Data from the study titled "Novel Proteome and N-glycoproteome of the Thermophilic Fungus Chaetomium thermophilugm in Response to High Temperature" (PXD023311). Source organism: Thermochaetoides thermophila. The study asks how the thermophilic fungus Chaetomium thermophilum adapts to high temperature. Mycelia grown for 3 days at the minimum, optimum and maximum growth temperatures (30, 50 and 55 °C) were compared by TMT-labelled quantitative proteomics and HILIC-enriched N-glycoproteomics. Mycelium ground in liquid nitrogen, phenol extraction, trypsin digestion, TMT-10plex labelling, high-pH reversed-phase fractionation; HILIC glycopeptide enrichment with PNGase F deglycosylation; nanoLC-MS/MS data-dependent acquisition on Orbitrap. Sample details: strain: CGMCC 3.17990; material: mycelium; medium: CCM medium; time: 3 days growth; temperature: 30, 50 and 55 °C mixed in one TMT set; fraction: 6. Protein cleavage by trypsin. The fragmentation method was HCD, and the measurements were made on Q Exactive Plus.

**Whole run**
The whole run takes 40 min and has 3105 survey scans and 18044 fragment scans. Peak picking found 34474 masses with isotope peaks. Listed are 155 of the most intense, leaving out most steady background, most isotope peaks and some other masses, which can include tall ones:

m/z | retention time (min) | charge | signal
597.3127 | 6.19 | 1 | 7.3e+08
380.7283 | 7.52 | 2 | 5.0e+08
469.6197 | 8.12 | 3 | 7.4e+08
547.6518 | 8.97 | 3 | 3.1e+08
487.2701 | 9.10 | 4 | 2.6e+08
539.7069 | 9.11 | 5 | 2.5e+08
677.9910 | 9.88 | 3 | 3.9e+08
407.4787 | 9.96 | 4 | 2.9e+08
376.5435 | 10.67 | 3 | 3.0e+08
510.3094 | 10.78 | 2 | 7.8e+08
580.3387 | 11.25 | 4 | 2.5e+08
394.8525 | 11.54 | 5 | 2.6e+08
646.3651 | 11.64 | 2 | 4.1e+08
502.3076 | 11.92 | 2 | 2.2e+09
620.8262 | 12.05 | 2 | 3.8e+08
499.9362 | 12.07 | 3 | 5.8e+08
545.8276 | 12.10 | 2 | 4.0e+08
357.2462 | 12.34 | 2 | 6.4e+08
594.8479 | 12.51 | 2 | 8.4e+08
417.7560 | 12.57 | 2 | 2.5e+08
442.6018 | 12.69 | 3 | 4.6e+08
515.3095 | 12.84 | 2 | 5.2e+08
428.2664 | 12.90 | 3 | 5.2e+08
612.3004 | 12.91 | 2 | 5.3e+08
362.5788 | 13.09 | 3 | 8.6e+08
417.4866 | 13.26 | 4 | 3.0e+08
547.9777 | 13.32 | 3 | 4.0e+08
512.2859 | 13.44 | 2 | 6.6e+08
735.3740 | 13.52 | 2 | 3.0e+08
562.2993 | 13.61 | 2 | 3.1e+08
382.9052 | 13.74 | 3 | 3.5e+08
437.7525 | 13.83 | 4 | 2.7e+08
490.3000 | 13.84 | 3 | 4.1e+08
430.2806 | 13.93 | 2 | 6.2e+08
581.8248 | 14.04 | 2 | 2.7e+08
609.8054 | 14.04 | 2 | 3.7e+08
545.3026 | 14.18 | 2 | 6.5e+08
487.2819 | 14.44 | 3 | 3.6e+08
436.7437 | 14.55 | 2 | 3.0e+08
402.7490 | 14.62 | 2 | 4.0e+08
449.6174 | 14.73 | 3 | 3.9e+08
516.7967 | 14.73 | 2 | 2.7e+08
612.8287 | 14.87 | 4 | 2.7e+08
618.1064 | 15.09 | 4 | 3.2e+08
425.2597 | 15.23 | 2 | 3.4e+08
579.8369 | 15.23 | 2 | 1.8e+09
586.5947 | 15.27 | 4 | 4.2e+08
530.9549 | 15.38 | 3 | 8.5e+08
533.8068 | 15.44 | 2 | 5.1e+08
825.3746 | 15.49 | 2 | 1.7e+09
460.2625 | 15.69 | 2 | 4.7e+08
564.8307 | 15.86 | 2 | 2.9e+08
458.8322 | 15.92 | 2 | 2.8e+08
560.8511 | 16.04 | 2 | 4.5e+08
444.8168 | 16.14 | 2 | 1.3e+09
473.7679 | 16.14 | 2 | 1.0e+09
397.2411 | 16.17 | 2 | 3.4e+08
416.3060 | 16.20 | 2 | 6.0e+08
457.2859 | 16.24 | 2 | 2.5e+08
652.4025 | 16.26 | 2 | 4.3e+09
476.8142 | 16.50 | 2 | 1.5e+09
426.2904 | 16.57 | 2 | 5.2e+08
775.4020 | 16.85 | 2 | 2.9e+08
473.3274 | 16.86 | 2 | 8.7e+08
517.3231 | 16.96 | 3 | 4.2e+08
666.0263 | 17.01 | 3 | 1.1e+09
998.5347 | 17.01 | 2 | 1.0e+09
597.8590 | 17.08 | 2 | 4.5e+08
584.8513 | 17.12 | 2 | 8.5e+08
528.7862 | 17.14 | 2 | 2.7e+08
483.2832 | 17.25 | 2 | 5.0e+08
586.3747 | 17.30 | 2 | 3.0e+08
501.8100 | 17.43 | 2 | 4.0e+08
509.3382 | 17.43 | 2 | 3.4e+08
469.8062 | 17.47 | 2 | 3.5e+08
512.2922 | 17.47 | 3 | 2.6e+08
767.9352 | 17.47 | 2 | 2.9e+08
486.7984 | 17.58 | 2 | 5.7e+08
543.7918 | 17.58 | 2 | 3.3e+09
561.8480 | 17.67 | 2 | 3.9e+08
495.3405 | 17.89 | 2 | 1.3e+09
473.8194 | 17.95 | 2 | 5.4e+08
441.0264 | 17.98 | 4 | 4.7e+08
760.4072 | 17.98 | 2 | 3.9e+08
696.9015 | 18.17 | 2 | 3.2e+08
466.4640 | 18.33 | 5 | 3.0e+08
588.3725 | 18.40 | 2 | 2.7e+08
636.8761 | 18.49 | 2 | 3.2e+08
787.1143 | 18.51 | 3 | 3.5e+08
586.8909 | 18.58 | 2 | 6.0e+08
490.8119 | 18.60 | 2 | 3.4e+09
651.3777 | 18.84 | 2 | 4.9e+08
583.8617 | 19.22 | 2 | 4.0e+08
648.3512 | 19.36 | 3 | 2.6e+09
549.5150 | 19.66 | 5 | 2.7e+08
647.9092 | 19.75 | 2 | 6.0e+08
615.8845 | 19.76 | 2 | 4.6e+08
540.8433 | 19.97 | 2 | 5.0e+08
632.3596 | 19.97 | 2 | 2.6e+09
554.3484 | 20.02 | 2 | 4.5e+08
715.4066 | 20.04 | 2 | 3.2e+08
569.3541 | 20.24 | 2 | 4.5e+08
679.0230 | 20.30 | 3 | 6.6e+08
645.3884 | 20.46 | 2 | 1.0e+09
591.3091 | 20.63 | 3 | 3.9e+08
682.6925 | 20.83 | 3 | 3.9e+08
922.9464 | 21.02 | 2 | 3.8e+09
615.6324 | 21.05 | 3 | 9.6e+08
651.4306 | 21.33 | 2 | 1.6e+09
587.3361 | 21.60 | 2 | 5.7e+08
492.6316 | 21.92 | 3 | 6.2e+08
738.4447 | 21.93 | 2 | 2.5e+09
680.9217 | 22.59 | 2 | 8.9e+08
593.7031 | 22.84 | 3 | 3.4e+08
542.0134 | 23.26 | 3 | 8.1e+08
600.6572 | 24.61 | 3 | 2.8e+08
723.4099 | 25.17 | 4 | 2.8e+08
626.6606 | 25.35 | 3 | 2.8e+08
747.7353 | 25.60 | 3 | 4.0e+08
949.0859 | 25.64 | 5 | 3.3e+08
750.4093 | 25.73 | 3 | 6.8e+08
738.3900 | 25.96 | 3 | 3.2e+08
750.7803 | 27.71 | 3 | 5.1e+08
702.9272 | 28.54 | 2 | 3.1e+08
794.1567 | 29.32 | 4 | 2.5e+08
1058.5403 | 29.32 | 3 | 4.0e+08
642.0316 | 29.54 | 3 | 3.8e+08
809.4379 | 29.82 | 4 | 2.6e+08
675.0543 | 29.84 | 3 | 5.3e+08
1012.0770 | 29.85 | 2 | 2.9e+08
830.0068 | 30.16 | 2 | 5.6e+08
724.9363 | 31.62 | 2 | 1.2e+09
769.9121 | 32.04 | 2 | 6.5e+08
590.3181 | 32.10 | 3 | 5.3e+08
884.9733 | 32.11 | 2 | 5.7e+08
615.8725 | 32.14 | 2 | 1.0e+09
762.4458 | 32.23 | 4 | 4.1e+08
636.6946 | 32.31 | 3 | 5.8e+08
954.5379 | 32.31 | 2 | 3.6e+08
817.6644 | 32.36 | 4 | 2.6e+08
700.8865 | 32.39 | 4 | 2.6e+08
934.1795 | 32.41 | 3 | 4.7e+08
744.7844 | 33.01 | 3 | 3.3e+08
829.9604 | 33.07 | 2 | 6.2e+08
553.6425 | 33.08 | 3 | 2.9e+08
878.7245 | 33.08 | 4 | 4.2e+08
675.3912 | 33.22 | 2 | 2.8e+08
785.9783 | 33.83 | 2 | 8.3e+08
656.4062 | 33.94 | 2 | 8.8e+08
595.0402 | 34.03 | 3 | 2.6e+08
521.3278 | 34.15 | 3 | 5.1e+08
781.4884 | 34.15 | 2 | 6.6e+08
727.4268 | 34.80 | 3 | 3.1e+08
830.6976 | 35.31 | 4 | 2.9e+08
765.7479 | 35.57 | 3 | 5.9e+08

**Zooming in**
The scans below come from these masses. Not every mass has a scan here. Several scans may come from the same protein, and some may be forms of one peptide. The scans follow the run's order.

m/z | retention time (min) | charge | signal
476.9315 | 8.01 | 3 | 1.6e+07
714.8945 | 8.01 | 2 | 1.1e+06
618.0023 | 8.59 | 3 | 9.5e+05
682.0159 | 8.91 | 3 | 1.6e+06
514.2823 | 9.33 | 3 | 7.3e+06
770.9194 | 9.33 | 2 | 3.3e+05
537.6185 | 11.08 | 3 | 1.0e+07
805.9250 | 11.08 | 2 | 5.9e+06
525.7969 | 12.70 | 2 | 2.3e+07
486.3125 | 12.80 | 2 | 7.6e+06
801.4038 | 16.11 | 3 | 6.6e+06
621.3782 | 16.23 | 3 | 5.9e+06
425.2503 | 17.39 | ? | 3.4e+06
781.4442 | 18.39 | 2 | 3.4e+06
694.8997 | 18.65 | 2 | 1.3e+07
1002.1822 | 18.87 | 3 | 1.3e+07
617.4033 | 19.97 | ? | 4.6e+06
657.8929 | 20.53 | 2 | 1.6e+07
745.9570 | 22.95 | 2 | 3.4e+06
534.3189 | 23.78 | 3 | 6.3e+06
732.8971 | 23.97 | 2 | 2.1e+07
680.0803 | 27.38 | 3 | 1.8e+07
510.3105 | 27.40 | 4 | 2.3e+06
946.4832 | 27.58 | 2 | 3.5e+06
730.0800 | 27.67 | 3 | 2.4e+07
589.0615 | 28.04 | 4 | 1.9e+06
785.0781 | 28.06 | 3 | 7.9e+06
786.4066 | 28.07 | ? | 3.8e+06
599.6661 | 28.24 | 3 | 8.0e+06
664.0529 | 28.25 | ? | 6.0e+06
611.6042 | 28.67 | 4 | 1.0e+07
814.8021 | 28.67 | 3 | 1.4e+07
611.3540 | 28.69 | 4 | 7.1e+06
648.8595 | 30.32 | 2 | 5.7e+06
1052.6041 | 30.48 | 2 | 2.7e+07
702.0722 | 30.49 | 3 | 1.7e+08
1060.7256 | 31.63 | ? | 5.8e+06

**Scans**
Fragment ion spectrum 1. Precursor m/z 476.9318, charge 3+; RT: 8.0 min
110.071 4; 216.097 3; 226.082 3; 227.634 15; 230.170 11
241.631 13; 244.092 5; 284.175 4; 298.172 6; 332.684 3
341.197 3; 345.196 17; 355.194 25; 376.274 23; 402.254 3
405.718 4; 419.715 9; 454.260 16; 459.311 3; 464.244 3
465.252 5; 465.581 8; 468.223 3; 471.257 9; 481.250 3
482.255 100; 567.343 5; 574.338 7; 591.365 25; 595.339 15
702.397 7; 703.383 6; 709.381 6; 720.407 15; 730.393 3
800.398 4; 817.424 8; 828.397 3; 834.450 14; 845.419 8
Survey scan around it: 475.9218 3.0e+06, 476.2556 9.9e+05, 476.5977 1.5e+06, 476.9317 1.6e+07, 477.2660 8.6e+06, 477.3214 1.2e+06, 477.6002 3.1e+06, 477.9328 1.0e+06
Annotation: y1 +K[TMT6plex] 376.274, y3 +NT 591.365, y4 +E 720.407, y5 +N 834.450, b1 +[TMT6plex]-D 345.196, b2 +H 482.255, b2++ 241.631, b3 +I 595.339, b3++ 298.172, b4 +N 709.381, b4++ 355.194, b5++ +E 419.715, y2-H2O 459.311, y3-NH3 574.338, y4-H2O 702.397, y4-NH3 703.383, y5-NH3 817.424, b2-H2O 464.244, b6-NH3++ 468.223, a2 454.260, a3 567.343, precursor-NH3+++ 471.257, NT internal 216.097, NE-H2O internal 226.082, NE internal 244.092, imm H 110.071, whole tag 230.170
ID: [TMT6plex]-DHINENTK[TMT6plex]
Confidence in the match: very strong, 99%

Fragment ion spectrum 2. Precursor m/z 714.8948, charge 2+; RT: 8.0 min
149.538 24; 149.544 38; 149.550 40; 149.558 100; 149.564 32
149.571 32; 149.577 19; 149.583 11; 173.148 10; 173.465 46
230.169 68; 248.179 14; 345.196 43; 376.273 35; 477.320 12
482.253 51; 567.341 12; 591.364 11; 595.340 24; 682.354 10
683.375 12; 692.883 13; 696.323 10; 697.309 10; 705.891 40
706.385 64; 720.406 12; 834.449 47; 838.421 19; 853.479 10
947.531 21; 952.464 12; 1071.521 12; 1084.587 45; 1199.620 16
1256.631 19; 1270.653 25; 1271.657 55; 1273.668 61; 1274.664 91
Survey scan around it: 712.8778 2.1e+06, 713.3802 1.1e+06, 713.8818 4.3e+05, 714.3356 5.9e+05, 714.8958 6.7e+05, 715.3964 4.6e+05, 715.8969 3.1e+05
Same neutral mass as scan 1, at another charge and at about the same time. The peaks in common include scan 1's b1, b2, b3, y1, y3, y4 and y5.
Annotation: y1 +K[TMT6plex] 376.273, y2 +T 477.320, y3 +N 591.364, y4 +E 720.406, y5 +N 834.449, y6 +I 947.531, y7 +H 1084.587, b1 +[TMT6plex]-D 345.196, b2 +H 482.253, b3 +I 595.340, b5 +NE 838.421, b6 +N 952.464, a3 567.341, precursor-H2O++ 705.891, precursor-NH3++ 706.385, whole tag 230.169
ID: [TMT6plex]-DHINENTK[TMT6plex]
Confidence in the match: very strong, 99%

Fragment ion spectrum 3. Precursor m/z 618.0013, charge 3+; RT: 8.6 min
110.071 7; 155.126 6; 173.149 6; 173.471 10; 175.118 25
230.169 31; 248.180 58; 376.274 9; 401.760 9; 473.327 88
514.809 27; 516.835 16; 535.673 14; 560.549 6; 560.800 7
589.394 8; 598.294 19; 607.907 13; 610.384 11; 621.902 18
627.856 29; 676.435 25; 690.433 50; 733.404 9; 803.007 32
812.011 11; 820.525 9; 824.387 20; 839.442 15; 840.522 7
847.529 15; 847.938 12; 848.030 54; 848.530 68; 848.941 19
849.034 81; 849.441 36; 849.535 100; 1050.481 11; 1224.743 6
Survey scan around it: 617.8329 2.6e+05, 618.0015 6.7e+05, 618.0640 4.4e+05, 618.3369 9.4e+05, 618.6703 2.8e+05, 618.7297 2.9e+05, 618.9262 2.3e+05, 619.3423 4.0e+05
Annotation: y1 +R 175.118, y5 598.294, y7 +PE 824.387, y9 +PE 1050.481, b4++ 401.760, b6++ +PE 514.809, b8++ +PE 627.856, b10++ +PN 733.404, b12++ +PD 839.442, whole tag 230.169
ID: [TMT6plex]-SGK[TMT6plex]APEPEPNPDR
Confidence in the match: strong, 90%

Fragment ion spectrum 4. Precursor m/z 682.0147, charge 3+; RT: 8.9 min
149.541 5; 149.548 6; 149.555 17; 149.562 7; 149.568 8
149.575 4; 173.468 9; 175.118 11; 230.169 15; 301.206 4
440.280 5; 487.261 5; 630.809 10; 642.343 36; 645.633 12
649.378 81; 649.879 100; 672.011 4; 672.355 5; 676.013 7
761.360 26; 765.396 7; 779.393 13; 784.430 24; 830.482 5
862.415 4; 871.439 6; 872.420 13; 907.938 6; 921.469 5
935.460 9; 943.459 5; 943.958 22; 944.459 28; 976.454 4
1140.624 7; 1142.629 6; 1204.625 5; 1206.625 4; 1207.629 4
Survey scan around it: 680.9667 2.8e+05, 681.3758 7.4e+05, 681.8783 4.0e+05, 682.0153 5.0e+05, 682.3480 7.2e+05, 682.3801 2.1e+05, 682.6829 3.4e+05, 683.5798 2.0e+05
Annotation: y1 +R 175.118, y4 +PSQ 487.261, y7 +PSL 784.430, y12++ 642.343, y18++ 872.420, b1 +[TMT6plex]-A 301.206, b7 761.360, b8 +T 862.415, b9 +N 976.454, b12++ +AGR 630.809, b15++ +PSL 779.393, b17++ +PS 871.439, b18++ +Q 935.460, precursor-H2O+++ 676.013, whole tag 230.169
ID: [TMT6plex]-ASGGSGDTNAGRPSLPSQR
Confidence in the match: strong, 90%

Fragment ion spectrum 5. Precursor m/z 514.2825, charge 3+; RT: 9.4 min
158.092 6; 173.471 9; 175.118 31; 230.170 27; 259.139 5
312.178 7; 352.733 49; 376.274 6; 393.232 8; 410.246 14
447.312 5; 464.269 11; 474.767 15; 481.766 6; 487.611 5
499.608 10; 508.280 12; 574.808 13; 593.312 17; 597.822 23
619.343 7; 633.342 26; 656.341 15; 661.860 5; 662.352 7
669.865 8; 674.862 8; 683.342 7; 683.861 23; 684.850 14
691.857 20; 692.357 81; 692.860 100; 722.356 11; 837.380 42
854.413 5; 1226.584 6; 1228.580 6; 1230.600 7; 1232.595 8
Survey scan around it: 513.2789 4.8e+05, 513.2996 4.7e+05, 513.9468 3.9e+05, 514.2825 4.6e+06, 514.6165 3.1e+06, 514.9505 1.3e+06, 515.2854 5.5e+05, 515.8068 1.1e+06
Annotation: y1 +R 175.118, y4++ +K[TMT6plex]AT 352.733, y5++ +D 410.246, y6++ +E 474.767, y8++ +AE 574.808, b1 +[TMT6plex]-Y 393.232, b2 +A 464.269, b3 +E 593.312, b4 +E 722.356, b5 +D 837.380, b6++ +K[TMT6plex] 597.822, b7++ +A 633.342, b8++ +T 683.861, y1-NH3 158.092, y2-NH3 259.139, b8-H2O++ 674.862, precursor-H2O+++ 508.280, whole tag 230.170
ID: [TMT6plex]-YAEEDK[TMT6plex]ATR
Confidence in the match: very strong, 99%

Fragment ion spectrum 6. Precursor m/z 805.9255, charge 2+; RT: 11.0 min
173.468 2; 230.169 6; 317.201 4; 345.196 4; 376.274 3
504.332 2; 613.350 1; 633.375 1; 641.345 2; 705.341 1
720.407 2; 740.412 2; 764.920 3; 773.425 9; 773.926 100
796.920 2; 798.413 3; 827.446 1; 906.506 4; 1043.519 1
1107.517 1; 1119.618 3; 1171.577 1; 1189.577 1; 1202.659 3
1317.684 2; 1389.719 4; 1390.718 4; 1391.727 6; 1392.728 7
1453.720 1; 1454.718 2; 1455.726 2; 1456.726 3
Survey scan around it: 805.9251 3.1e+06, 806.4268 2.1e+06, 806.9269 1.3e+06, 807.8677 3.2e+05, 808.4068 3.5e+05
Annotation: y1 +K[TMT6plex] 376.274, y2 +Q 504.332, y3 +E 633.375, y4 +S 720.407, y6 +VS 906.506, y9 +GGV 1119.618, b1 +[TMT6plex]-D 345.196, b5 705.341, b9 1107.517, y10-CH4SO 1202.659, b5-CH4SO 641.345, b6-CH4SO 740.412, b7-CH4SO 827.446, b9-CH4SO 1043.519, b10-CH4SO 1171.577, a1 317.201, precursor-CH4SO++ 773.926, precursor-H2O++ 796.920, whole tag 230.169
ID: [TMT6plex]-DM[Oxidation]GGVVSSEQK[TMT6plex]
Confidence in the match: strong, 90%

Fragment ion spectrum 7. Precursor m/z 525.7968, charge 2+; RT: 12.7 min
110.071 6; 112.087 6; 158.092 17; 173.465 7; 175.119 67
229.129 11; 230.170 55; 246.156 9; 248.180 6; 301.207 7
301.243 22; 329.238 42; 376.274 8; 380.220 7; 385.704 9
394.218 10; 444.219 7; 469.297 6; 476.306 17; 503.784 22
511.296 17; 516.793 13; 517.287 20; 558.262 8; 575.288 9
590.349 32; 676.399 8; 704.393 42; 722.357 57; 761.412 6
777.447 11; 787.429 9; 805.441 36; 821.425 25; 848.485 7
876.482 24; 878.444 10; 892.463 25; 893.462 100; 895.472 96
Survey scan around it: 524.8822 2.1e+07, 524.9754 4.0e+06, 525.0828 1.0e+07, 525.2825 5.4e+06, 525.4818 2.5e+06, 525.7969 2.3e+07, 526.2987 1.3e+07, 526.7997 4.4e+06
Annotation: y1 +R 175.119, y2 +A 246.156, y5 +NNT 575.288, y6 +F 722.357, b1 +[TMT6plex]-V 329.238, b2 +F 476.306, b3 +N 590.349, b4 +N 704.393, b5 +T 805.441, b6 +A 876.482, y1-NH3 158.092, y2-NH3 229.129, y4-NH3 444.219, y5-NH3 558.262, b5-H2O 787.429, a1 301.243, a4 676.399, a5 777.447, a6 848.485, precursor-H2O++ 516.793, precursor-NH3++ 517.287, imm R-NH3 112.087, whole tag 230.170
ID: [TMT6plex]-VFNNTAR
Confidence in the match: very strong, 99%

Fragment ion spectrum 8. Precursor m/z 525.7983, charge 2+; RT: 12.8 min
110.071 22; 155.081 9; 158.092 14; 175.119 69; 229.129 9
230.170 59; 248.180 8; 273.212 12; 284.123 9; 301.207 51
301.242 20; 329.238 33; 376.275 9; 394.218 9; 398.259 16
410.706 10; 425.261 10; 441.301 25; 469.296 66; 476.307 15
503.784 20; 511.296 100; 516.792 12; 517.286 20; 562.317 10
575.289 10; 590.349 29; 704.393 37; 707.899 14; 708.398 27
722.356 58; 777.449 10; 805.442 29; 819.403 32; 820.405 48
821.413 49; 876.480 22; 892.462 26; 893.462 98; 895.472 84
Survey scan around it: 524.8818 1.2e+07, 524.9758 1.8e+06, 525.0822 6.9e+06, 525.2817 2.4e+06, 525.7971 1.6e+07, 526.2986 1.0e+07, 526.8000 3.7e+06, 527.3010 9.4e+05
The same precursor as scan 7 and at about the same time. Recurring here: that scan's b2, b3, b4, b5, b6, y1, y5 and y6.
Annotation: y1 +R 175.119, y5 575.289, y6 +F 722.356, b1 +[TMT6plex]-V 329.238, b2 +F 476.307, b3 +N 590.349, b4 +N 704.393, b5 +T 805.442, b6 +A 876.480, y1-NH3 158.092, y2-NH3 229.129, a1 301.242, a5 777.449, precursor-H2O++ 516.792, precursor-NH3++ 517.286, whole tag 230.170
ID: [TMT6plex]-VFNNTAR
Confidence in the match: very strong, 99%

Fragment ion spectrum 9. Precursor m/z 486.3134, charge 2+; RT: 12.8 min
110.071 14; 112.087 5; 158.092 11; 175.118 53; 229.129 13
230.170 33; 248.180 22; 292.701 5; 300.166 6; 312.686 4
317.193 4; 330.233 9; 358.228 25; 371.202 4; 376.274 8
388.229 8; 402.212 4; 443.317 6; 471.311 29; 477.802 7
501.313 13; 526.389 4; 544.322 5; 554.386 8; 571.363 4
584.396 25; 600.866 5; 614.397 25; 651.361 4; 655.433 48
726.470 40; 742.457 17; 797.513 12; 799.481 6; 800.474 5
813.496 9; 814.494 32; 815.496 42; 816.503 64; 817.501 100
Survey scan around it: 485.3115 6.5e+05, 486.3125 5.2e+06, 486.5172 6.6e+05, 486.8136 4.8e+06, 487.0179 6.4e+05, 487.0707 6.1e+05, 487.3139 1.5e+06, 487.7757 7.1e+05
Annotation: y1 +R 175.118, y3 +AA 317.193, y4 +A 388.229, y5 +I 501.313, y6 +I 614.397, b1 +[TMT6plex]-Q 358.228, b2 +I 471.311, b3 +I 584.396, b4 +A 655.433, b5 +A 726.470, b6 +A 797.513, y1-NH3 158.092, y2-NH3 229.129, y3-NH3 300.166, y4-NH3 371.202, a1 330.233, a2 443.317, precursor-NH3++ 477.802, imm R-NH3 112.087, whole tag 230.170
ID: [TMT6plex]-QIIAAAR
Confidence in the match: strong, 90%
Competing matches: [TMT6plex]-QLLAAAR [very weak, 10%]

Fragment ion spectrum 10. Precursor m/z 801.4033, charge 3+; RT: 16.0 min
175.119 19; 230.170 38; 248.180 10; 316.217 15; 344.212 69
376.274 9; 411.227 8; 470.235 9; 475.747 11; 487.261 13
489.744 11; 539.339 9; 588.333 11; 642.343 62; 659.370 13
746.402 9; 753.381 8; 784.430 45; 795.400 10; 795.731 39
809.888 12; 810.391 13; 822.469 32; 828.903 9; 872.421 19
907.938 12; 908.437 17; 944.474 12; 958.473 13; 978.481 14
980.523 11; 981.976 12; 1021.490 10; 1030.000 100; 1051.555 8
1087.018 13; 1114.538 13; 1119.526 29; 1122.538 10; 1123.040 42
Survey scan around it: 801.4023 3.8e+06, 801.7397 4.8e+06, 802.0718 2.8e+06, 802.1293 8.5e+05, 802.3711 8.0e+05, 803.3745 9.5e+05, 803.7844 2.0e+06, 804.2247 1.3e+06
Relative to scan 4, this peptide measures about 358.17 Da heavier. The peaks in common include scan 4's y1, y4, y7, y12++ and y18++. Shifted by that mass, divided by the ion's charge: scan 4's b1 to 659.370 (b4 here), b7 to 1119.526 (b10 here), b12++ to 809.888 (b15++ here), b15++ to 958.473 (b18++ here), b18++ to 1114.538 (b21++ here).
Annotation: y1 +R 175.119, y4 +PSQ 487.261, y7 +PSL 784.430, y12++ 642.343, y17++ 828.903, y18++ +S 872.421, y19++ +A 907.938, y21++ +PF 1030.000, b1 +[TMT6plex]-N 344.212, b3 +PF 588.333, b4 +A 659.370, b5 +S 746.402, b10 1119.526, b15++ 809.888, b18++ +PSL 958.473, b21++ +PSQ 1114.538, y4-NH3 470.235, y9-NH3 980.523, y10-NH3 1051.555, y21-NH3++ 1021.490, a1 316.217, precursor-H2O+++ 795.400, precursor-NH3+++ 795.731, whole tag 230.170, b15++ 13C 810.391, y19++ 13C 908.437
ID: [TMT6plex]-NPFASGGSGDTNAGRPSLPSQR
Confidence in the match: strong, 90%

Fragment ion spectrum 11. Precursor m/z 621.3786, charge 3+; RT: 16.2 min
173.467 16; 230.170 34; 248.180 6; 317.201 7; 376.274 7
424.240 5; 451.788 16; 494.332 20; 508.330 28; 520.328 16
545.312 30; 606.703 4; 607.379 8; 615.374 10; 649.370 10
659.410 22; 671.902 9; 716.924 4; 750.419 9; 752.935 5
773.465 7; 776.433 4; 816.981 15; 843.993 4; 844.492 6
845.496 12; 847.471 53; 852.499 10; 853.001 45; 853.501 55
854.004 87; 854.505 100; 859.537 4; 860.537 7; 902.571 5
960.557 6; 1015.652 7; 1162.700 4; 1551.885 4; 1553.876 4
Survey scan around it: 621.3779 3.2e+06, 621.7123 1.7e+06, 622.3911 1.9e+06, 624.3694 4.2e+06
Annotation: y1 +K[TMT6plex] 376.274, y3 +GS 520.328, y4 +E 649.370, y5 +T 750.419, y6 +P 847.471, y6++ 424.240, y7 +L 960.557, y8++ +K[TMT6plex] 659.410, y9++ +D 716.924, y10++ +I 773.465, b1 +[TMT6plex]-S 317.201, b3 +ID 545.312, b4 +K[TMT6plex] 902.571, b4++ 451.788, b5 +L 1015.652, b5++ 508.330, b7++ +PT 607.379, b8++ +E 671.902, precursor-H2O+++ 615.374, whole tag 230.170
ID: [TMT6plex]-SIDK[TMT6plex]LPTEGSK[TMT6plex]
Confidence in the match: very strong, 99%

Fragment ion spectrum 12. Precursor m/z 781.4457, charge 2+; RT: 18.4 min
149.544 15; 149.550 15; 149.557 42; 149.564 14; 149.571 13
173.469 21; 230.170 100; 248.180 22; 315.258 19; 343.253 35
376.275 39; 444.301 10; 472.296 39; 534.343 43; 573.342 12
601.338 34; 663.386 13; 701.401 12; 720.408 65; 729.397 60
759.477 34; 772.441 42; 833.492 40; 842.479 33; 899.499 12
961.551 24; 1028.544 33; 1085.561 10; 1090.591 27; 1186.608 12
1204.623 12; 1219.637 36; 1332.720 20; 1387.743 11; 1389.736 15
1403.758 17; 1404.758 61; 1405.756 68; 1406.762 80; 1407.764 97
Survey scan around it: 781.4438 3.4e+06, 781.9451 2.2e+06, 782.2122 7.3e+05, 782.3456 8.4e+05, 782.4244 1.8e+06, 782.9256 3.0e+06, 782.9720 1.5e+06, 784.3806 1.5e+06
Annotation: y1 +K[TMT6plex] 376.275, y3 +GT 534.343, y4 +E 663.386, y5 +G 720.408, y6 +L 833.492, y7 +Q 961.551, y8 +E 1090.591, y9 +E 1219.637, b1 +[TMT6plex]-L 343.253, b2 +E 472.296, b3 +E 601.338, b4 +Q 729.397, b5 +L 842.479, b6 +G 899.499, b7 +E 1028.544, b8 +G 1085.561, b9 +T 1186.608, a1 315.258, a2 444.301, a3 573.342, a4 701.401, precursor-H2O++ 772.441, whole tag 230.170
ID: [TMT6plex]-LEEQLGEGTK[TMT6plex]
Confidence in the match: very strong, 99%

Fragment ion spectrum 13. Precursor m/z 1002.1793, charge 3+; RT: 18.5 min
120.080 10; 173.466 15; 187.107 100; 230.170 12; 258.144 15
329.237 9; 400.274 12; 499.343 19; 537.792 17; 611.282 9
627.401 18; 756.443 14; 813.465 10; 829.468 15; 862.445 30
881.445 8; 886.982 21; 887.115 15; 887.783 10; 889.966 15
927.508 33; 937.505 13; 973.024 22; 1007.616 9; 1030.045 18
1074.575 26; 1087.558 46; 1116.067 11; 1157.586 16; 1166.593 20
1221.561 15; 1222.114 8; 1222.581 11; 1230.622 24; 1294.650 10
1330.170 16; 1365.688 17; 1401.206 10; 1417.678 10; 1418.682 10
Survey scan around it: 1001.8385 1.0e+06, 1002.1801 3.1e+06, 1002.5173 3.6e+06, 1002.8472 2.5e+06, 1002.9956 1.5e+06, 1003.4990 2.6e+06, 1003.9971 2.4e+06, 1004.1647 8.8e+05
Annotation: no assignments
ID: unidentified

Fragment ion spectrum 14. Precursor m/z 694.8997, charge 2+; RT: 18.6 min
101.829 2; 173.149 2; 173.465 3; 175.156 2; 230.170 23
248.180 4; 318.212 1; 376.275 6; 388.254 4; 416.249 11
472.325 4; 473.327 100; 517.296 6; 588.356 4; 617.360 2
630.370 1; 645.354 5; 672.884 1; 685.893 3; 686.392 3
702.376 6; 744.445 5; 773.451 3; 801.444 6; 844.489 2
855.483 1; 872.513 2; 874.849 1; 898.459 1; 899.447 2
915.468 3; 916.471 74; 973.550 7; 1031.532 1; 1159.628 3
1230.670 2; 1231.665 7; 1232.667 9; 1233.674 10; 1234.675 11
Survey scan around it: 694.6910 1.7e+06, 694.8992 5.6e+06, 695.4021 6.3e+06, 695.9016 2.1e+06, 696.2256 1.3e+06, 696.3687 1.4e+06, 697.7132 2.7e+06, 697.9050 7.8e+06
Annotation: y1 +K[TMT6plex] 376.275, y2 +P 473.327, y3 +D 588.356, y5 +GV 744.445, y7 +TQ 973.550, b1 +[TMT6plex]-W 416.249, b2 +T 517.296, b3 +Q 645.354, b4 +G 702.376, b5 +V 801.444, b6 +D 916.471, y6-NH3 855.483, b6-H2O 898.459, b6-NH3 899.447, a1 388.254, a3 617.360, a5 773.451, precursor-H2O++ 685.893, precursor-NH3++ 686.392, whole tag 230.170
ID: [TMT6plex]-WTQGVDPK[TMT6plex]
Confidence in the match: very strong, 99%

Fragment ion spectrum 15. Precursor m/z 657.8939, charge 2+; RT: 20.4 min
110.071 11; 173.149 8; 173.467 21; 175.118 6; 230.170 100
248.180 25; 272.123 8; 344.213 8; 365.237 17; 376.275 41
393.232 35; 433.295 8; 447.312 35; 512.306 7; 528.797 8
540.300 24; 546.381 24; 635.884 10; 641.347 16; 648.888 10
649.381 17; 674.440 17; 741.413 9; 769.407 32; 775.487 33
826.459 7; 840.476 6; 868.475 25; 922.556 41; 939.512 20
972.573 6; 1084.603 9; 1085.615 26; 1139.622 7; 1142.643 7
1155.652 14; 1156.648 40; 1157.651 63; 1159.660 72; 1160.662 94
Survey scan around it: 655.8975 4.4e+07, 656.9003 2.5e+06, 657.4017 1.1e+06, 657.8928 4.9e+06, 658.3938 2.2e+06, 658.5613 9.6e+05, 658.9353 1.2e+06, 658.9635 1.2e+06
Annotation: y1 +K[TMT6plex] 376.275, y2 +A 447.312, y3 +V 546.381, y4 +Q 674.440, y5 +T 775.487, y6 +F 922.556, b1 +[TMT6plex]-Y 393.232, b2 +F 540.300, b3 +T 641.347, b4 +Q 769.407, b5 +V 868.475, b6 +A 939.512, a1 365.237, a2 512.306, a4 741.413, a5 840.476, precursor-H2O++ 648.888, precursor-NH3++ 649.381, whole tag 230.170
ID: [TMT6plex]-YFTQVAK[TMT6plex]
Confidence in the match: very strong, 99%

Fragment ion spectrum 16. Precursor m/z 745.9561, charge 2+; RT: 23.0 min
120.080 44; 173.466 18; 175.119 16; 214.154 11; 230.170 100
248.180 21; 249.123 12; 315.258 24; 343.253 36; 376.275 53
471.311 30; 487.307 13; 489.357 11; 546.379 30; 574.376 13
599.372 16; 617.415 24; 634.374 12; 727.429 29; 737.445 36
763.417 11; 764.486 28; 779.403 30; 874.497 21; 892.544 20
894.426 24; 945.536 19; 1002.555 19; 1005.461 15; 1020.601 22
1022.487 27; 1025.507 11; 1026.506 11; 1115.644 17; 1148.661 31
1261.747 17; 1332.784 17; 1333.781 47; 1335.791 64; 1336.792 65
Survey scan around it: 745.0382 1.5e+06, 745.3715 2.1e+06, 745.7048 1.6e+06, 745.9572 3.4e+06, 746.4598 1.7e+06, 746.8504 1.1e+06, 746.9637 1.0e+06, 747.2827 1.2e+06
Annotation: y1 +K[TMT6plex] 376.275, y2 +L 489.357, y3 +G 546.379, y4 +A 617.415, y5 +F 764.486, y6 +Q 892.544, y7 +Q 1020.601, y8 +Q 1148.661, b1 +[TMT6plex]-I 343.253, b2 +Q 471.311, b3 +Q 599.372, b4 +Q 727.429, b5 +F 874.497, b6 +A 945.536, b7 +G 1002.555, b8 +L 1115.644, a1 315.258, precursor-NH3++ 737.445, imm F 120.080, whole tag 230.170
ID: [TMT6plex]-IQQQFAGLK[TMT6plex]
Confidence in the match: very strong, 99%

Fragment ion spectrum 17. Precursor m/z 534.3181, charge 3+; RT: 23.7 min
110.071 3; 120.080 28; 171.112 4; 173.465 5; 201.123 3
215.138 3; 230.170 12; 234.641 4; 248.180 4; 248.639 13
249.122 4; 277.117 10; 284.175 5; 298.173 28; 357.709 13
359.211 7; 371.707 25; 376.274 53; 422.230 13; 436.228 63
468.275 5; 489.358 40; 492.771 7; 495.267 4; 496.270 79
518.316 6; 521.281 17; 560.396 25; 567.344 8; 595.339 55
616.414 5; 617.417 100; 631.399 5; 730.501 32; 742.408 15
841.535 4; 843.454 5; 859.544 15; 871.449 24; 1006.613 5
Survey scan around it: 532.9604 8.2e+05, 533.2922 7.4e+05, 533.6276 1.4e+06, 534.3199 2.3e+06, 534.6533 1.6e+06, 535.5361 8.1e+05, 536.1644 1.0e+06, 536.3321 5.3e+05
Annotation: y1 +K[TMT6plex] 376.274, y2 +L 489.358, y3 +A 560.396, y4 +G 617.417, y5 +L 730.501, y6 +E 859.544, y7 +F 1006.613, b1 +[TMT6plex]-E 359.211, b2 +H 496.270, b2++ 248.639, b3 +V 595.339, b3++ 298.173, b4 +F 742.408, b4++ 371.707, b5 +E 871.449, b5++ 436.228, b6++ +L 492.771, b7++ +G 521.281, y6-H2O 841.535, a2 468.275, a3 567.344, a5 843.454, LG internal 171.112, FE-CO internal 249.122, FE internal 277.117, imm H 110.071, imm F 120.080, whole tag 230.170
ID: [TMT6plex]-EHVFELGALK[TMT6plex]
Confidence in the match: very strong, 99%

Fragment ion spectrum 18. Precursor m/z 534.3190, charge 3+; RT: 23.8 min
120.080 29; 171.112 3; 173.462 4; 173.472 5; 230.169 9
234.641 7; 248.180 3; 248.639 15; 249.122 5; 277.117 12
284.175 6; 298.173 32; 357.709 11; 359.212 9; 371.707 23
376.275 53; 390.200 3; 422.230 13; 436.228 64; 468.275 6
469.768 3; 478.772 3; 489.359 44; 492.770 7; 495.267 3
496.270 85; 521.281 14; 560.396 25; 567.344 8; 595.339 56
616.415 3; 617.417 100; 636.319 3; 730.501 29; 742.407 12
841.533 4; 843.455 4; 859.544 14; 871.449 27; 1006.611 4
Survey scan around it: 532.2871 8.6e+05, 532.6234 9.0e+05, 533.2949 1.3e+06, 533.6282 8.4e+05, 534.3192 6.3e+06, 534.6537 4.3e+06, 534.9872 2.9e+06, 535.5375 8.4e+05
The same precursor as scan 17 and at about the same time. The peaks in common include scan 17's b7++, y1, y2, y3, y4, y5, y6 and y7.
Annotation: y1 +K[TMT6plex] 376.275, y2 +L 489.359, y3 +A 560.396, y4 +G 617.417, y5 +L 730.501, y6 +E 859.544, y7 +F 1006.611, b1 +[TMT6plex]-E 359.212, b2 +H 496.270, b2++ 248.639, b3 +V 595.339, b3++ 298.173, b4 +F 742.407, b4++ 371.707, b5 +E 871.449, b5++ 436.228, b6++ +L 492.770, b7++ +G 521.281, y6-H2O 841.533, a2 468.275, a3 567.344, a5 843.455, LG internal 171.112, FE-CO internal 249.122, FE internal 277.117, FEL internal 390.200, imm F 120.080, whole tag 230.169
ID: [TMT6plex]-EHVFELGALK[TMT6plex]
Confidence in the match: very strong, 99%

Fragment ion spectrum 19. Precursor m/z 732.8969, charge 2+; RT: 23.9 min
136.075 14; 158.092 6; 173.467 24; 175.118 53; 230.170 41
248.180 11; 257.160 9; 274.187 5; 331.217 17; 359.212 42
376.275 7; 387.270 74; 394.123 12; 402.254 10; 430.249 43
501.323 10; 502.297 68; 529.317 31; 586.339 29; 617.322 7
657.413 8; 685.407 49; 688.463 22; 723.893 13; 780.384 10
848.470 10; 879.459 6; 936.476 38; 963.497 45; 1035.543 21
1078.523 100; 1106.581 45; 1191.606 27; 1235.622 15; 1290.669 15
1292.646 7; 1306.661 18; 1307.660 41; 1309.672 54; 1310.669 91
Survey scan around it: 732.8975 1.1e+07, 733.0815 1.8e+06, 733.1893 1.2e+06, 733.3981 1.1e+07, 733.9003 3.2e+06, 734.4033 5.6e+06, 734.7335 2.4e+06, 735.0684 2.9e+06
Annotation: y1 +R 175.118, y2 +V 274.187, y3 +L 387.270, y4 +D 502.297, y5 +D 617.322, y6 +Y 780.384, y7 +V 879.459, y8 +G 936.476, y9 +V 1035.543, y10 +A 1106.581, b1 +[TMT6plex]-E 359.212, b2 +A 430.249, b3 +V 529.317, b4 +G 586.339, b5 +V 685.407, b6 +Y 848.470, b7 +D 963.497, b8 +D 1078.523, b9 +L 1191.606, b10 +V 1290.669, y1-NH3 158.092, y2-NH3 257.160, a1 331.217, a2 402.254, a3 501.323, a5 657.413, precursor-H2O++ 723.893, YDD internal 394.123, imm Y 136.075, whole tag 230.170
ID: [TMT6plex]-EAVGVYDDLVR
Confidence in the match: very strong, 99%

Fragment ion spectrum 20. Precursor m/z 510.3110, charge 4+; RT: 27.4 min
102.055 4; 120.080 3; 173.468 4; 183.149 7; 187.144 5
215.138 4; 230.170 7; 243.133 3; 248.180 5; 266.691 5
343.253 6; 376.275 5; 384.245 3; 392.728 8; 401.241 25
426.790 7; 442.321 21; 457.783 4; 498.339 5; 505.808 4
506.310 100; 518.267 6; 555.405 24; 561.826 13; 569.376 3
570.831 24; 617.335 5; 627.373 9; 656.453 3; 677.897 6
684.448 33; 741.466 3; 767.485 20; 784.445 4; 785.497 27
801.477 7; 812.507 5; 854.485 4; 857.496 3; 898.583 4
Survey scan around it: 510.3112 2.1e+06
Annotation: y1 +K[TMT6plex] 376.275, y2++ +R 266.691, y5 +PGD 801.477, y5++ 401.241, y6++ +L 457.783, y7++ +P 506.310, y8++ +E 570.831, y9++ +L 627.373, y10++ +T 677.897, b1 +[TMT6plex]-L 343.253, b2 +V 442.321, b3 +L 555.405, b4 +E 684.448, b5 +T 785.497, b6 +L 898.583, y5-NH3 784.445, y5-NH3++ 392.728, y8-H2O++ 561.826, b5-H2O 767.485, a4 656.453, precursor-H2O++++ 505.808, TL-CO internal 187.144, TL internal 215.138, LE internal 243.133, imm E 102.055, whole tag 230.170
ID: [TMT6plex]-LVLETLEPLPGDRK[TMT6plex]
Confidence in the match: very strong, 99%

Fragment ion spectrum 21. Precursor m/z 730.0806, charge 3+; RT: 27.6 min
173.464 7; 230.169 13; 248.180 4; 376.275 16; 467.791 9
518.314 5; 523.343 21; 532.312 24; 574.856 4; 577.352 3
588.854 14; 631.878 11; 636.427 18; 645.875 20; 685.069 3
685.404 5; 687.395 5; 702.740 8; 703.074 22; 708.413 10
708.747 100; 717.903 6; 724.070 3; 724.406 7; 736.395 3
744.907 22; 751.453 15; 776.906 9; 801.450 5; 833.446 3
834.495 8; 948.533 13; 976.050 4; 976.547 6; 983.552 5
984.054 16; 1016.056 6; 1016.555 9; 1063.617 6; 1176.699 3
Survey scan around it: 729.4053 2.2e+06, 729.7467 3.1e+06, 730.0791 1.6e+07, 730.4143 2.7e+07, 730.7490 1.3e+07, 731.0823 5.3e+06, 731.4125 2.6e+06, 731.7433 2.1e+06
Annotation: y1 +K[TMT6plex] 376.275, y2 +F 523.343, y3 +L 636.427, y4 +D 751.453, b4++ 467.791, b5 +E 1063.617, b5++ 532.312, b6 +L 1176.699, b6++ 588.854, b7++ +N 645.875, b9++ +M[Oxidation]D 776.906, b10++ +L 833.446, y5-CH4SO 834.495, y6-CH4SO 948.533, precursor-CH4SO+++ 708.747, precursor-H2O+++ 724.070, precursor-NH3+++ 724.406, whole tag 230.169
ID: [TMT6plex]-AK[TMT6plex]FEELNM[Oxidation]DLFK[TMT6plex]
Confidence in the match: very strong, 99%

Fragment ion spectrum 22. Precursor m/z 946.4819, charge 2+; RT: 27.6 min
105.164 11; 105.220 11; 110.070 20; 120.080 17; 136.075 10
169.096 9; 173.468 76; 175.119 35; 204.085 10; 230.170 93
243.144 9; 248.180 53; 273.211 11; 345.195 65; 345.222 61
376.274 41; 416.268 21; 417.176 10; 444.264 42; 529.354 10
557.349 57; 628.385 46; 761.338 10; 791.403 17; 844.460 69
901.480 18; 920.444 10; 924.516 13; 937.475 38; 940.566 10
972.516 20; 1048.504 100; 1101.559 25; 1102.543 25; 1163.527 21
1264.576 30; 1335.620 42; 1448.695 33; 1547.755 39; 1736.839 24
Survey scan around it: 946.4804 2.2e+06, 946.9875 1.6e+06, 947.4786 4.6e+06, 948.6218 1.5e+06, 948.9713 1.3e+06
Annotation: y1 +R 175.119, y3 +VA 345.222, y7 791.403, y8 +E 920.444, y10 +GA 1048.504, y11 +D 1163.527, y12 +T 1264.576, y13 +A 1335.620, y14 +L 1448.695, b1 +[TMT6plex]-D 345.195, b2 +V 444.264, b3 +L 557.349, b4 +A 628.385, b6 +TD 844.460, b7 +G 901.480, b8 +A 972.516, b9 +E 1101.559, b13 1547.755, a2 416.268, a3 529.354, precursor-H2O++ 937.475, whole tag 230.170
ID: [TMT6plex]-DVLATDGAESMLDVAR
Confidence in the match: very strong, 99%

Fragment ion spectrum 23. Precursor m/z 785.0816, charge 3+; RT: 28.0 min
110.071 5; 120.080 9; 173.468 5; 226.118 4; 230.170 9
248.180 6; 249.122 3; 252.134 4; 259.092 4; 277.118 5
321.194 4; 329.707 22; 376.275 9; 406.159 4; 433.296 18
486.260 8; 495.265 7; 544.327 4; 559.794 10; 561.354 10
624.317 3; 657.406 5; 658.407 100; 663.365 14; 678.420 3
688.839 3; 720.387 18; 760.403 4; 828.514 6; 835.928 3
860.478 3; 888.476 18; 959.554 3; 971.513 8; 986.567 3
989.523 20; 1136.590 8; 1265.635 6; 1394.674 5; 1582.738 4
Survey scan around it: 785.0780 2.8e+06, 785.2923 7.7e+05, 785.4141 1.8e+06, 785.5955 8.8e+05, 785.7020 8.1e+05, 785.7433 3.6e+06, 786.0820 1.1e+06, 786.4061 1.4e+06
Annotation: y1 +K[TMT6plex] 376.275, y2 +G 433.296, y3 +Q 561.354, y4 +P 658.407, y4++ 329.707, y6 +GI 828.514, y7 +M 959.554, b4 663.365, b5 +G 720.387, b7 +PA 888.476, b8 +T 989.523, b9 +F 1136.590, b10 +E 1265.635, b11 +E 1394.674, b13 +MG 1582.738, y3-NH3 544.327, y4-NH3++ 321.194, b8-H2O 971.513, a7 860.478, PQ internal 226.118, TF internal 249.122, EE internal 259.092, FE internal 277.118, FEE internal 406.159, imm F 120.080, whole tag 230.170
ID: [TMT6plex]-TFGQGPATFEEMGIPQGK[TMT6plex]
Confidence in the match: very strong, 99%

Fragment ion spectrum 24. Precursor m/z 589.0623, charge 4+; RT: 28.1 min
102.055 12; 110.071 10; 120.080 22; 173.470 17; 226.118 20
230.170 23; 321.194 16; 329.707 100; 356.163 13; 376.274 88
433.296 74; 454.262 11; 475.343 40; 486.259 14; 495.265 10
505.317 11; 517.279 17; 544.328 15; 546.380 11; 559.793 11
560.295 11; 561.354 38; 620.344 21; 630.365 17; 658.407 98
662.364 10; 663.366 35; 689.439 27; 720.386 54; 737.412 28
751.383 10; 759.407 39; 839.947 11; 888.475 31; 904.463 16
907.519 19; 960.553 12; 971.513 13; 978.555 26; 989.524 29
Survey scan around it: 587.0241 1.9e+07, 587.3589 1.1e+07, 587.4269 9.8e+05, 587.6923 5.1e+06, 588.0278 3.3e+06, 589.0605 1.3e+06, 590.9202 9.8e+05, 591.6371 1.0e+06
The same neutral mass as scan 23, in a different charge state and at about the same time. Recurring here: scan 23's b5, b7, b8, y1, y2, y3, y4 and y4++.
Annotation: y1 +K[TMT6plex] 376.274, y2 +G 433.296, y3 +Q 561.354, y4 +P 658.407, y4++ 329.707, b4 663.366, b5 +G 720.386, b7 +PA 888.475, b8 +T 989.524, y3-NH3 544.328, y4-NH3++ 321.194, b8-H2O 971.513, PQ internal 226.118, imm E 102.055, imm F 120.080, whole tag 230.170
ID: [TMT6plex]-TFGQGPATFEEMGIPQGK[TMT6plex]
Confidence in the match: strong, 90%

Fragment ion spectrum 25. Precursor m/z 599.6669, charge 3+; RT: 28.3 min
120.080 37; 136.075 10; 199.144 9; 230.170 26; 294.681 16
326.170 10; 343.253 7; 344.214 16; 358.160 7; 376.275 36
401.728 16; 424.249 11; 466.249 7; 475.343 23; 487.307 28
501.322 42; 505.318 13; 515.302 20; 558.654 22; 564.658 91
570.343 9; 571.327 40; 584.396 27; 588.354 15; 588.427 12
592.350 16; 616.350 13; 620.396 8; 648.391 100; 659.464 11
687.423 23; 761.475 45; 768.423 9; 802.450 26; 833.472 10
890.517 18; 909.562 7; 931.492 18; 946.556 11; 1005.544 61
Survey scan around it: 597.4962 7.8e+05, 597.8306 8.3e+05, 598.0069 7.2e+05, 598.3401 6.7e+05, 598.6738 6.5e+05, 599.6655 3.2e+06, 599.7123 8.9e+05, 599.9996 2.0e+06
Annotation: no assignments
ID: not identified

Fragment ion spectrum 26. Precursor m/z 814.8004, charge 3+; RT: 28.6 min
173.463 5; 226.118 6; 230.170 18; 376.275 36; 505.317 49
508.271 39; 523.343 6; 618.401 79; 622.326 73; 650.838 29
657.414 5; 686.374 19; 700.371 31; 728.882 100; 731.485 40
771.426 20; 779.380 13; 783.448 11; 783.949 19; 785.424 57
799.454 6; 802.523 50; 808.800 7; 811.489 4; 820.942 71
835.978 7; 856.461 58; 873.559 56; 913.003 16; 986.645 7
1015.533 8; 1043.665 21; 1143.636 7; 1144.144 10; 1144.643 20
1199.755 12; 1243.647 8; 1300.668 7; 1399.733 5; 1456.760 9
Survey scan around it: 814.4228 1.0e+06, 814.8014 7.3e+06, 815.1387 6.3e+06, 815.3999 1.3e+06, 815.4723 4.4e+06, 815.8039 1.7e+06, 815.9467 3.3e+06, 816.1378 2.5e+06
Annotation: y1 +K[TMT6plex] 376.275, y2 +E 505.317, y3 +L 618.401, y4 +I 731.485, y5 +A 802.523, y6 +A 873.559, y7 +I 986.645, y8 +G 1043.665, y10 +GV 1199.755, b8 1015.533, b8++ 508.271, b10 +ID 1243.647, b10++ 622.326, b11 +G 1300.668, b11++ 650.838, b12 +V 1399.733, b12++ 700.371, b13 +G 1456.760, b13++ 728.882, b14++ +I 785.424, b15++ +A 820.942, b16++ +A 856.461, b17++ +I 913.003, precursor-H2O+++ 808.800, PAG internal 226.118, whole tag 230.170
ID: [TMT6plex]-TTRPAGSDIDGVGIAAILEK[TMT6plex]
Confidence in the match: very strong, 99%

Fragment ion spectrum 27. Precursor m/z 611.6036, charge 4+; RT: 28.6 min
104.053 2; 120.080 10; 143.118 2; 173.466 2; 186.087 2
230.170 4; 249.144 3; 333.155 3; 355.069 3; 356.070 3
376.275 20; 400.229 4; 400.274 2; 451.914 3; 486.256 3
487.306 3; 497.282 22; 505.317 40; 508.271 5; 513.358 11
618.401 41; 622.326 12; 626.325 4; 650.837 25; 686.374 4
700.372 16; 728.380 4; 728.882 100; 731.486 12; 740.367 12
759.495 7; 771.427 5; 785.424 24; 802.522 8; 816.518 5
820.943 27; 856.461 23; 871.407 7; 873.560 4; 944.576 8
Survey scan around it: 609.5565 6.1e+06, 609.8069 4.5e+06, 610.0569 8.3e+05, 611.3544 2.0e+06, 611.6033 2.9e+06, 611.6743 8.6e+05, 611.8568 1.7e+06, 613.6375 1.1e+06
Annotation: y1 +K[TMT6plex] 376.275, y2 +E 505.317, y3 +L 618.401, y4 +I 731.486, y5 +A 802.522, y6 +A 873.560, b8++ 508.271, b10++ +ID 622.326, b11++ +G 650.837, b12++ +V 700.372, b13++ +G 728.882, b14++ +I 785.424, b15++ +A 820.943, b16++ +A 856.461, y2-H2O 487.306, whole tag 230.170
ID: [TMT6plex]-TTRPAGSDIDGVGIAAILEK[TMT6plex] as its M+1 isotope
Confidence in the match: very strong, 99%

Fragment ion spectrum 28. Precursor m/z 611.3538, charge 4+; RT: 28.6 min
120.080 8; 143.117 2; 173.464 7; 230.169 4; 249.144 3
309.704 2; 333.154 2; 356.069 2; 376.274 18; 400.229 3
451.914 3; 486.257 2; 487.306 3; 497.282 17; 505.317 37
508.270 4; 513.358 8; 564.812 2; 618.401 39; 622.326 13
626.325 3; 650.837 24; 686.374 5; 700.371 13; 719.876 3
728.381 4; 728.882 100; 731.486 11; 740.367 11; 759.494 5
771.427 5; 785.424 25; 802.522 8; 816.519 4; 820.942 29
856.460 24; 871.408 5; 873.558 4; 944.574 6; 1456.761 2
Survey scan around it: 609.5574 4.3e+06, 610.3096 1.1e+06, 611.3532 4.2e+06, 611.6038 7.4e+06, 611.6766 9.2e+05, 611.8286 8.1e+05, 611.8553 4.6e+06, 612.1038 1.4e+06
The same neutral mass as scan 26, in a different charge state and at about the same time. Shared peaks include that scan's b15++, b16++, y1, y2, y3, y4, y5 and y6.
Annotation: y1 +K[TMT6plex] 376.274, y2 +E 505.317, y3 +L 618.401, y3++ 309.704, y4 +I 731.486, y5 +A 802.522, y6 +A 873.558, b8++ 508.270, b9++ +I 564.812, b10++ +D 622.326, b11++ +G 650.837, b12++ +V 700.371, b13 +G 1456.761, b13++ 728.882, b14++ +I 785.424, b15++ +A 820.942, b16++ +A 856.460, y2-H2O 487.306, b13-H2O++ 719.876, whole tag 230.169
ID: [TMT6plex]-TTRPAGSDIDGVGIAAILEK[TMT6plex]
Confidence in the match: very strong, 99%

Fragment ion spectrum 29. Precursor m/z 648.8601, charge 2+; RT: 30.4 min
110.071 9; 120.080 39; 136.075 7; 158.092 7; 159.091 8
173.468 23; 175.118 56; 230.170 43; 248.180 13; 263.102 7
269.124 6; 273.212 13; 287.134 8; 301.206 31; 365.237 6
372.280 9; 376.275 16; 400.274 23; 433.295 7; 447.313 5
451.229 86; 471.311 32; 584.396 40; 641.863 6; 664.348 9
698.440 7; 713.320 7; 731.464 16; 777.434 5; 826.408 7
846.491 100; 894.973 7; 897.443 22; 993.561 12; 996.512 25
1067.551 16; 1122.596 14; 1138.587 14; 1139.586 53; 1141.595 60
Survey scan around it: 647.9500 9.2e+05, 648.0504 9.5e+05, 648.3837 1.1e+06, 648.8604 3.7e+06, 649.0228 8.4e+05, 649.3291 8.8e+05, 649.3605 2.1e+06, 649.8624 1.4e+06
Annotation: y1 +R 175.118, y3 +FE 451.229, y5 +FD 713.320, y6 +L 826.408, y7 +A 897.443, y8 +V 996.512, b1 +[TMT6plex]-A 301.206, b2 +V 400.274, b3 +A 471.311, b4 +L 584.396, b5 +F 731.464, b6 +D 846.491, b7 +F 993.561, b8 +E 1122.596, y1-NH3 158.092, y2-NH3 287.134, a1 273.212, a2 372.280, FD internal 263.102, imm F 120.080, whole tag 230.170
ID: [TMT6plex]-AVALFDFER
Confidence in the match: very strong, 99%

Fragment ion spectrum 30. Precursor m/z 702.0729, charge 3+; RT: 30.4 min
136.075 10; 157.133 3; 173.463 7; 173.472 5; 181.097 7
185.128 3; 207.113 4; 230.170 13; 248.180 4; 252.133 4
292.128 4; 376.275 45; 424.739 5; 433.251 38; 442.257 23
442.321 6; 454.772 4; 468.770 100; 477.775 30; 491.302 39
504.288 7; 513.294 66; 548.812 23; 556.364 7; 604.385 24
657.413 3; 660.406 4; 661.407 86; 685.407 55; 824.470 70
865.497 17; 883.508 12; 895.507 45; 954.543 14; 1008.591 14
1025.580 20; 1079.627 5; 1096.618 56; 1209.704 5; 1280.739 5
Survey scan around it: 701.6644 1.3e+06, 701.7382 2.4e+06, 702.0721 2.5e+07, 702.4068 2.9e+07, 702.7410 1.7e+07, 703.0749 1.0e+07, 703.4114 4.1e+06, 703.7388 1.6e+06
Annotation: y1 +K[TMT6plex] 376.275, y2 +D 491.302, y3 +L 604.385, y4 +G 661.407, y5 +Y 824.470, y6 +A 895.507, y7 +I 1008.591, y8 +A 1079.627, b2 +[TMT6plex]-IV 442.321, b3 +N 556.364, b4 +E 685.407, b6 +PT 883.508, b7 +A 954.543, b8 +A 1025.580, b9 +A 1096.618, b10 +I 1209.704, b11 +A 1280.739, b6-H2O 865.497, a4 657.413, AI-CO internal 157.133, AI internal 185.128, AYG internal 292.128, imm Y 136.075, whole tag 230.170
ID: [TMT6plex]-IVNEPTAAAIAYGLDK[TMT6plex]
Confidence in the match: very strong, 99%

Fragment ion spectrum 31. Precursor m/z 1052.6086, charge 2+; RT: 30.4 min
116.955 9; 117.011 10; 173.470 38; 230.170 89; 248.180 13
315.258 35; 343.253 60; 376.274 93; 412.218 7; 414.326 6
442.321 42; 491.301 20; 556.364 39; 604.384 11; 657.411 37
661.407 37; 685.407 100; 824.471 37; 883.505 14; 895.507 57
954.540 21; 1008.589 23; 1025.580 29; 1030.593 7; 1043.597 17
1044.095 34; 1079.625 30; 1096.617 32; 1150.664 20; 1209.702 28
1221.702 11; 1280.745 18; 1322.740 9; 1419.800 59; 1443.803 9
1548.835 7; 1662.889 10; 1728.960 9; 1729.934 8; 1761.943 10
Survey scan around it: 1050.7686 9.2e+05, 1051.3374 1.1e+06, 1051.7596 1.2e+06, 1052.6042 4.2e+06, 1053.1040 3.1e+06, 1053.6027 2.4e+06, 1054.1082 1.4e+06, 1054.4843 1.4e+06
Same neutral mass as scan 30, at another charge and at about the same time. The peaks in common include that scan's y1, y2, y3, y4, y5, y6, y7 and y8.
Annotation: y1 +K[TMT6plex] 376.274, y2 +D 491.301, y3 +L 604.384, y4 +G 661.407, y5 +Y 824.471, y6 +A 895.507, y7 +I 1008.589, y8 +A 1079.625, y9 +A 1150.664, y10 +A 1221.702, y11 +T 1322.740, y12 +P 1419.800, y13 +E 1548.835, y14 +N 1662.889, y15 +V 1761.943, b1 +[TMT6plex]-I 343.253, b2 +V 442.321, b3 +N 556.364, b4 +E 685.407, b6 +PT 883.505, b7 +A 954.540, b8 +A 1025.580, b9 +A 1096.617, b10 +I 1209.702, b11 +A 1280.745, b12 +Y 1443.803, a1 315.258, a2 414.326, a4 657.411, precursor-H2O++ 1043.597, precursor-NH3++ 1044.095, PTAAA internal 412.218, whole tag 230.170
ID: [TMT6plex]-IVNEPTAAAIAYGLDK[TMT6plex]
Confidence in the match: very strong, 99%

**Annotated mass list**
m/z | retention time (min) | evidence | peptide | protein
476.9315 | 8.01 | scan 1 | [TMT6plex]-DHINENTK[TMT6plex] | cystathionine gamma-lyase (G0SF78)
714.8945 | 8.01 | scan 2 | [TMT6plex]-DHINENTK[TMT6plex] | cystathionine gamma-lyase (G0SF78)
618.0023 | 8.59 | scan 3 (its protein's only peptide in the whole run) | [TMT6plex]-SGK[TMT6plex]APEPEPNPDR | Striatin N-terminal domain-containing protein (G0RYQ9) (rests on one peptide)
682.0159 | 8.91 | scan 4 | [TMT6plex]-ASGGSGDTNAGRPSLPSQR | Mso1 N-terminal domain-containing protein (G0SFD5)
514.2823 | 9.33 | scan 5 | [TMT6plex]-YAEEDK[TMT6plex]ATR | Endoplasmic reticulum chaperone BiP (G0S916)
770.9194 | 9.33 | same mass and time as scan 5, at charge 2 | [TMT6plex]-YAEEDK[TMT6plex]ATR | Endoplasmic reticulum chaperone BiP (G0S916)
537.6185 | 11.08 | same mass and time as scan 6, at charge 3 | [TMT6plex]-DM[Oxidation]GGVVSSEQK[TMT6plex] | Uncharacterized protein (G0SAW6)
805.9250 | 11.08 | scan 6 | [TMT6plex]-DM[Oxidation]GGVVSSEQK[TMT6plex] | Uncharacterized protein (G0SAW6)
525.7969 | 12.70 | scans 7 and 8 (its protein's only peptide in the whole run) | [TMT6plex]-VFNNTAR | Ribonucleoside-diphosphate reductase (G0RYL1) (rests on one peptide)
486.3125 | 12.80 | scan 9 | [TMT6plex]-QIIAAAR | Uncharacterized protein (G0SAW6)
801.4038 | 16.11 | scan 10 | [TMT6plex]-NPFASGGSGDTNAGRPSLPSQR | Mso1 N-terminal domain-containing protein (G0SFD5)
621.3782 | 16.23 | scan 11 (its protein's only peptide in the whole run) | [TMT6plex]-SIDK[TMT6plex]LPTEGSK[TMT6plex] | Putative universal stress protein (G0SAI2) (rests on one peptide)
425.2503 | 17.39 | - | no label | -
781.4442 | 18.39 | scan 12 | [TMT6plex]-LEEQLGEGTK[TMT6plex] | Pre-mRNA splicing factor prp1-like protein (G0SDA3)
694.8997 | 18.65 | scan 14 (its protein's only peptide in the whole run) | [TMT6plex]-WTQGVDPK[TMT6plex] | Ca3427-like PBP 2 domain-containing protein (G0SD13) (rests on one peptide)
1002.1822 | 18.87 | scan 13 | no label | -
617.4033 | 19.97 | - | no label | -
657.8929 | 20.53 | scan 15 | [TMT6plex]-YFTQVAK[TMT6plex] | cystathionine gamma-lyase (G0SF78)
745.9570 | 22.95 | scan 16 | [TMT6plex]-IQQQFAGLK[TMT6plex] | Pre-mRNA splicing factor prp1-like protein (G0SDA3)
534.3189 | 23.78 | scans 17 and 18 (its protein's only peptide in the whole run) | [TMT6plex]-EHVFELGALK[TMT6plex] | Probable vacuolar protein sorting-associated protein 16 homolog (G0S6M7) (rests on one peptide)
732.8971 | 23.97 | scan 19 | [TMT6plex]-EAVGVYDDLVR | cystathionine gamma-lyase (G0SF78)
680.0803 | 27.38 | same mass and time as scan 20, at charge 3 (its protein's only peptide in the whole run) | [TMT6plex]-LVLETLEPLPGDRK[TMT6plex] | Prefoldin subunit 2 (G0SBK7) (rests on one peptide)
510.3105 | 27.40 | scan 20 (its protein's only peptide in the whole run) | [TMT6plex]-LVLETLEPLPGDRK[TMT6plex] | Prefoldin subunit 2 (G0SBK7) (rests on one peptide)
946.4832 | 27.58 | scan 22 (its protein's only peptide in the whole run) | [TMT6plex]-DVLATDGAESMLDVAR | Methyltransferase domain-containing protein (G0S9S5) (rests on one peptide)
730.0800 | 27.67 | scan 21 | [TMT6plex]-AK[TMT6plex]FEELNM[Oxidation]DLFK[TMT6plex] | Endoplasmic reticulum chaperone BiP (G0S916)
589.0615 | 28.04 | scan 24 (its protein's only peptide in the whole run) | [TMT6plex]-TFGQGPATFEEMGIPQGK[TMT6plex] | Chitin synthase-like protein (G0SB61) (rests on one peptide)
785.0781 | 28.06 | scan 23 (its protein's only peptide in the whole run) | [TMT6plex]-TFGQGPATFEEMGIPQGK[TMT6plex] | Chitin synthase-like protein (G0SB61) (rests on one peptide)
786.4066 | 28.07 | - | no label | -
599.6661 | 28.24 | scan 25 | no label | -
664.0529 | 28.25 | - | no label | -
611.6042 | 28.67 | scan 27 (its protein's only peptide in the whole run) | [TMT6plex]-TTRPAGSDIDGVGIAAILEK[TMT6plex] as its M+1 isotope | Nudix hydrolase domain-containing protein (G0RZU6) (rests on one peptide)
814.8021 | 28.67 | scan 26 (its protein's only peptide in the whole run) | [TMT6plex]-TTRPAGSDIDGVGIAAILEK[TMT6plex] | Nudix hydrolase domain-containing protein (G0RZU6) (rests on one peptide)
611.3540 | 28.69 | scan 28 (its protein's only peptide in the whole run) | [TMT6plex]-TTRPAGSDIDGVGIAAILEK[TMT6plex] | Nudix hydrolase domain-containing protein (G0RZU6) (rests on one peptide)
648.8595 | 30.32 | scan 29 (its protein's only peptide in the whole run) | [TMT6plex]-AVALFDFER | SH3 domain-containing protein (G0SF06) (rests on one peptide)
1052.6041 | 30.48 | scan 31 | [TMT6plex]-IVNEPTAAAIAYGLDK[TMT6plex] | Endoplasmic reticulum chaperone BiP (G0S916)
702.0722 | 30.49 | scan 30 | [TMT6plex]-IVNEPTAAAIAYGLDK[TMT6plex] | Endoplasmic reticulum chaperone BiP (G0S916)
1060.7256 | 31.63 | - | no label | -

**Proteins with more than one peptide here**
- Scans 1, 2, 15 and 19: 3 peptides of cystathionine gamma-lyase (CTHT_0061090, G0SF78, Chaetomium thermophilum). These scans cover residues 124-130, 148-155 and 369-379 of its 421 residues.
- Scans 4 and 10: 2 peptides of Mso1 N-terminal domain-containing protein (CTHT_0061660, G0SFD5, Chaetomium thermophilum). These scans cover residues 114-135 of its 259 residues.
- Scans 5, 21, 30 and 31: 3 peptides of Endoplasmic reticulum chaperone BiP (CTHT_0044200, G0S916, Chaetomium thermophilum). These scans cover residues 208-223, 335-346 and 558-566 of its 664 residues.
- Scans 6 and 9: 2 peptides of Uncharacterized protein (CTHT_0048040, G0SAW6, Chaetomium thermophilum). These scans cover residues 427-433 and 584-594 of its 651 residues.
- Scans 12 and 16: 2 peptides of Pre-mRNA splicing factor prp1-like protein (CTHT_0051060, G0SDA3, Chaetomium thermophilum). These scans cover residues 133-141 and 453-462 of its 920 residues.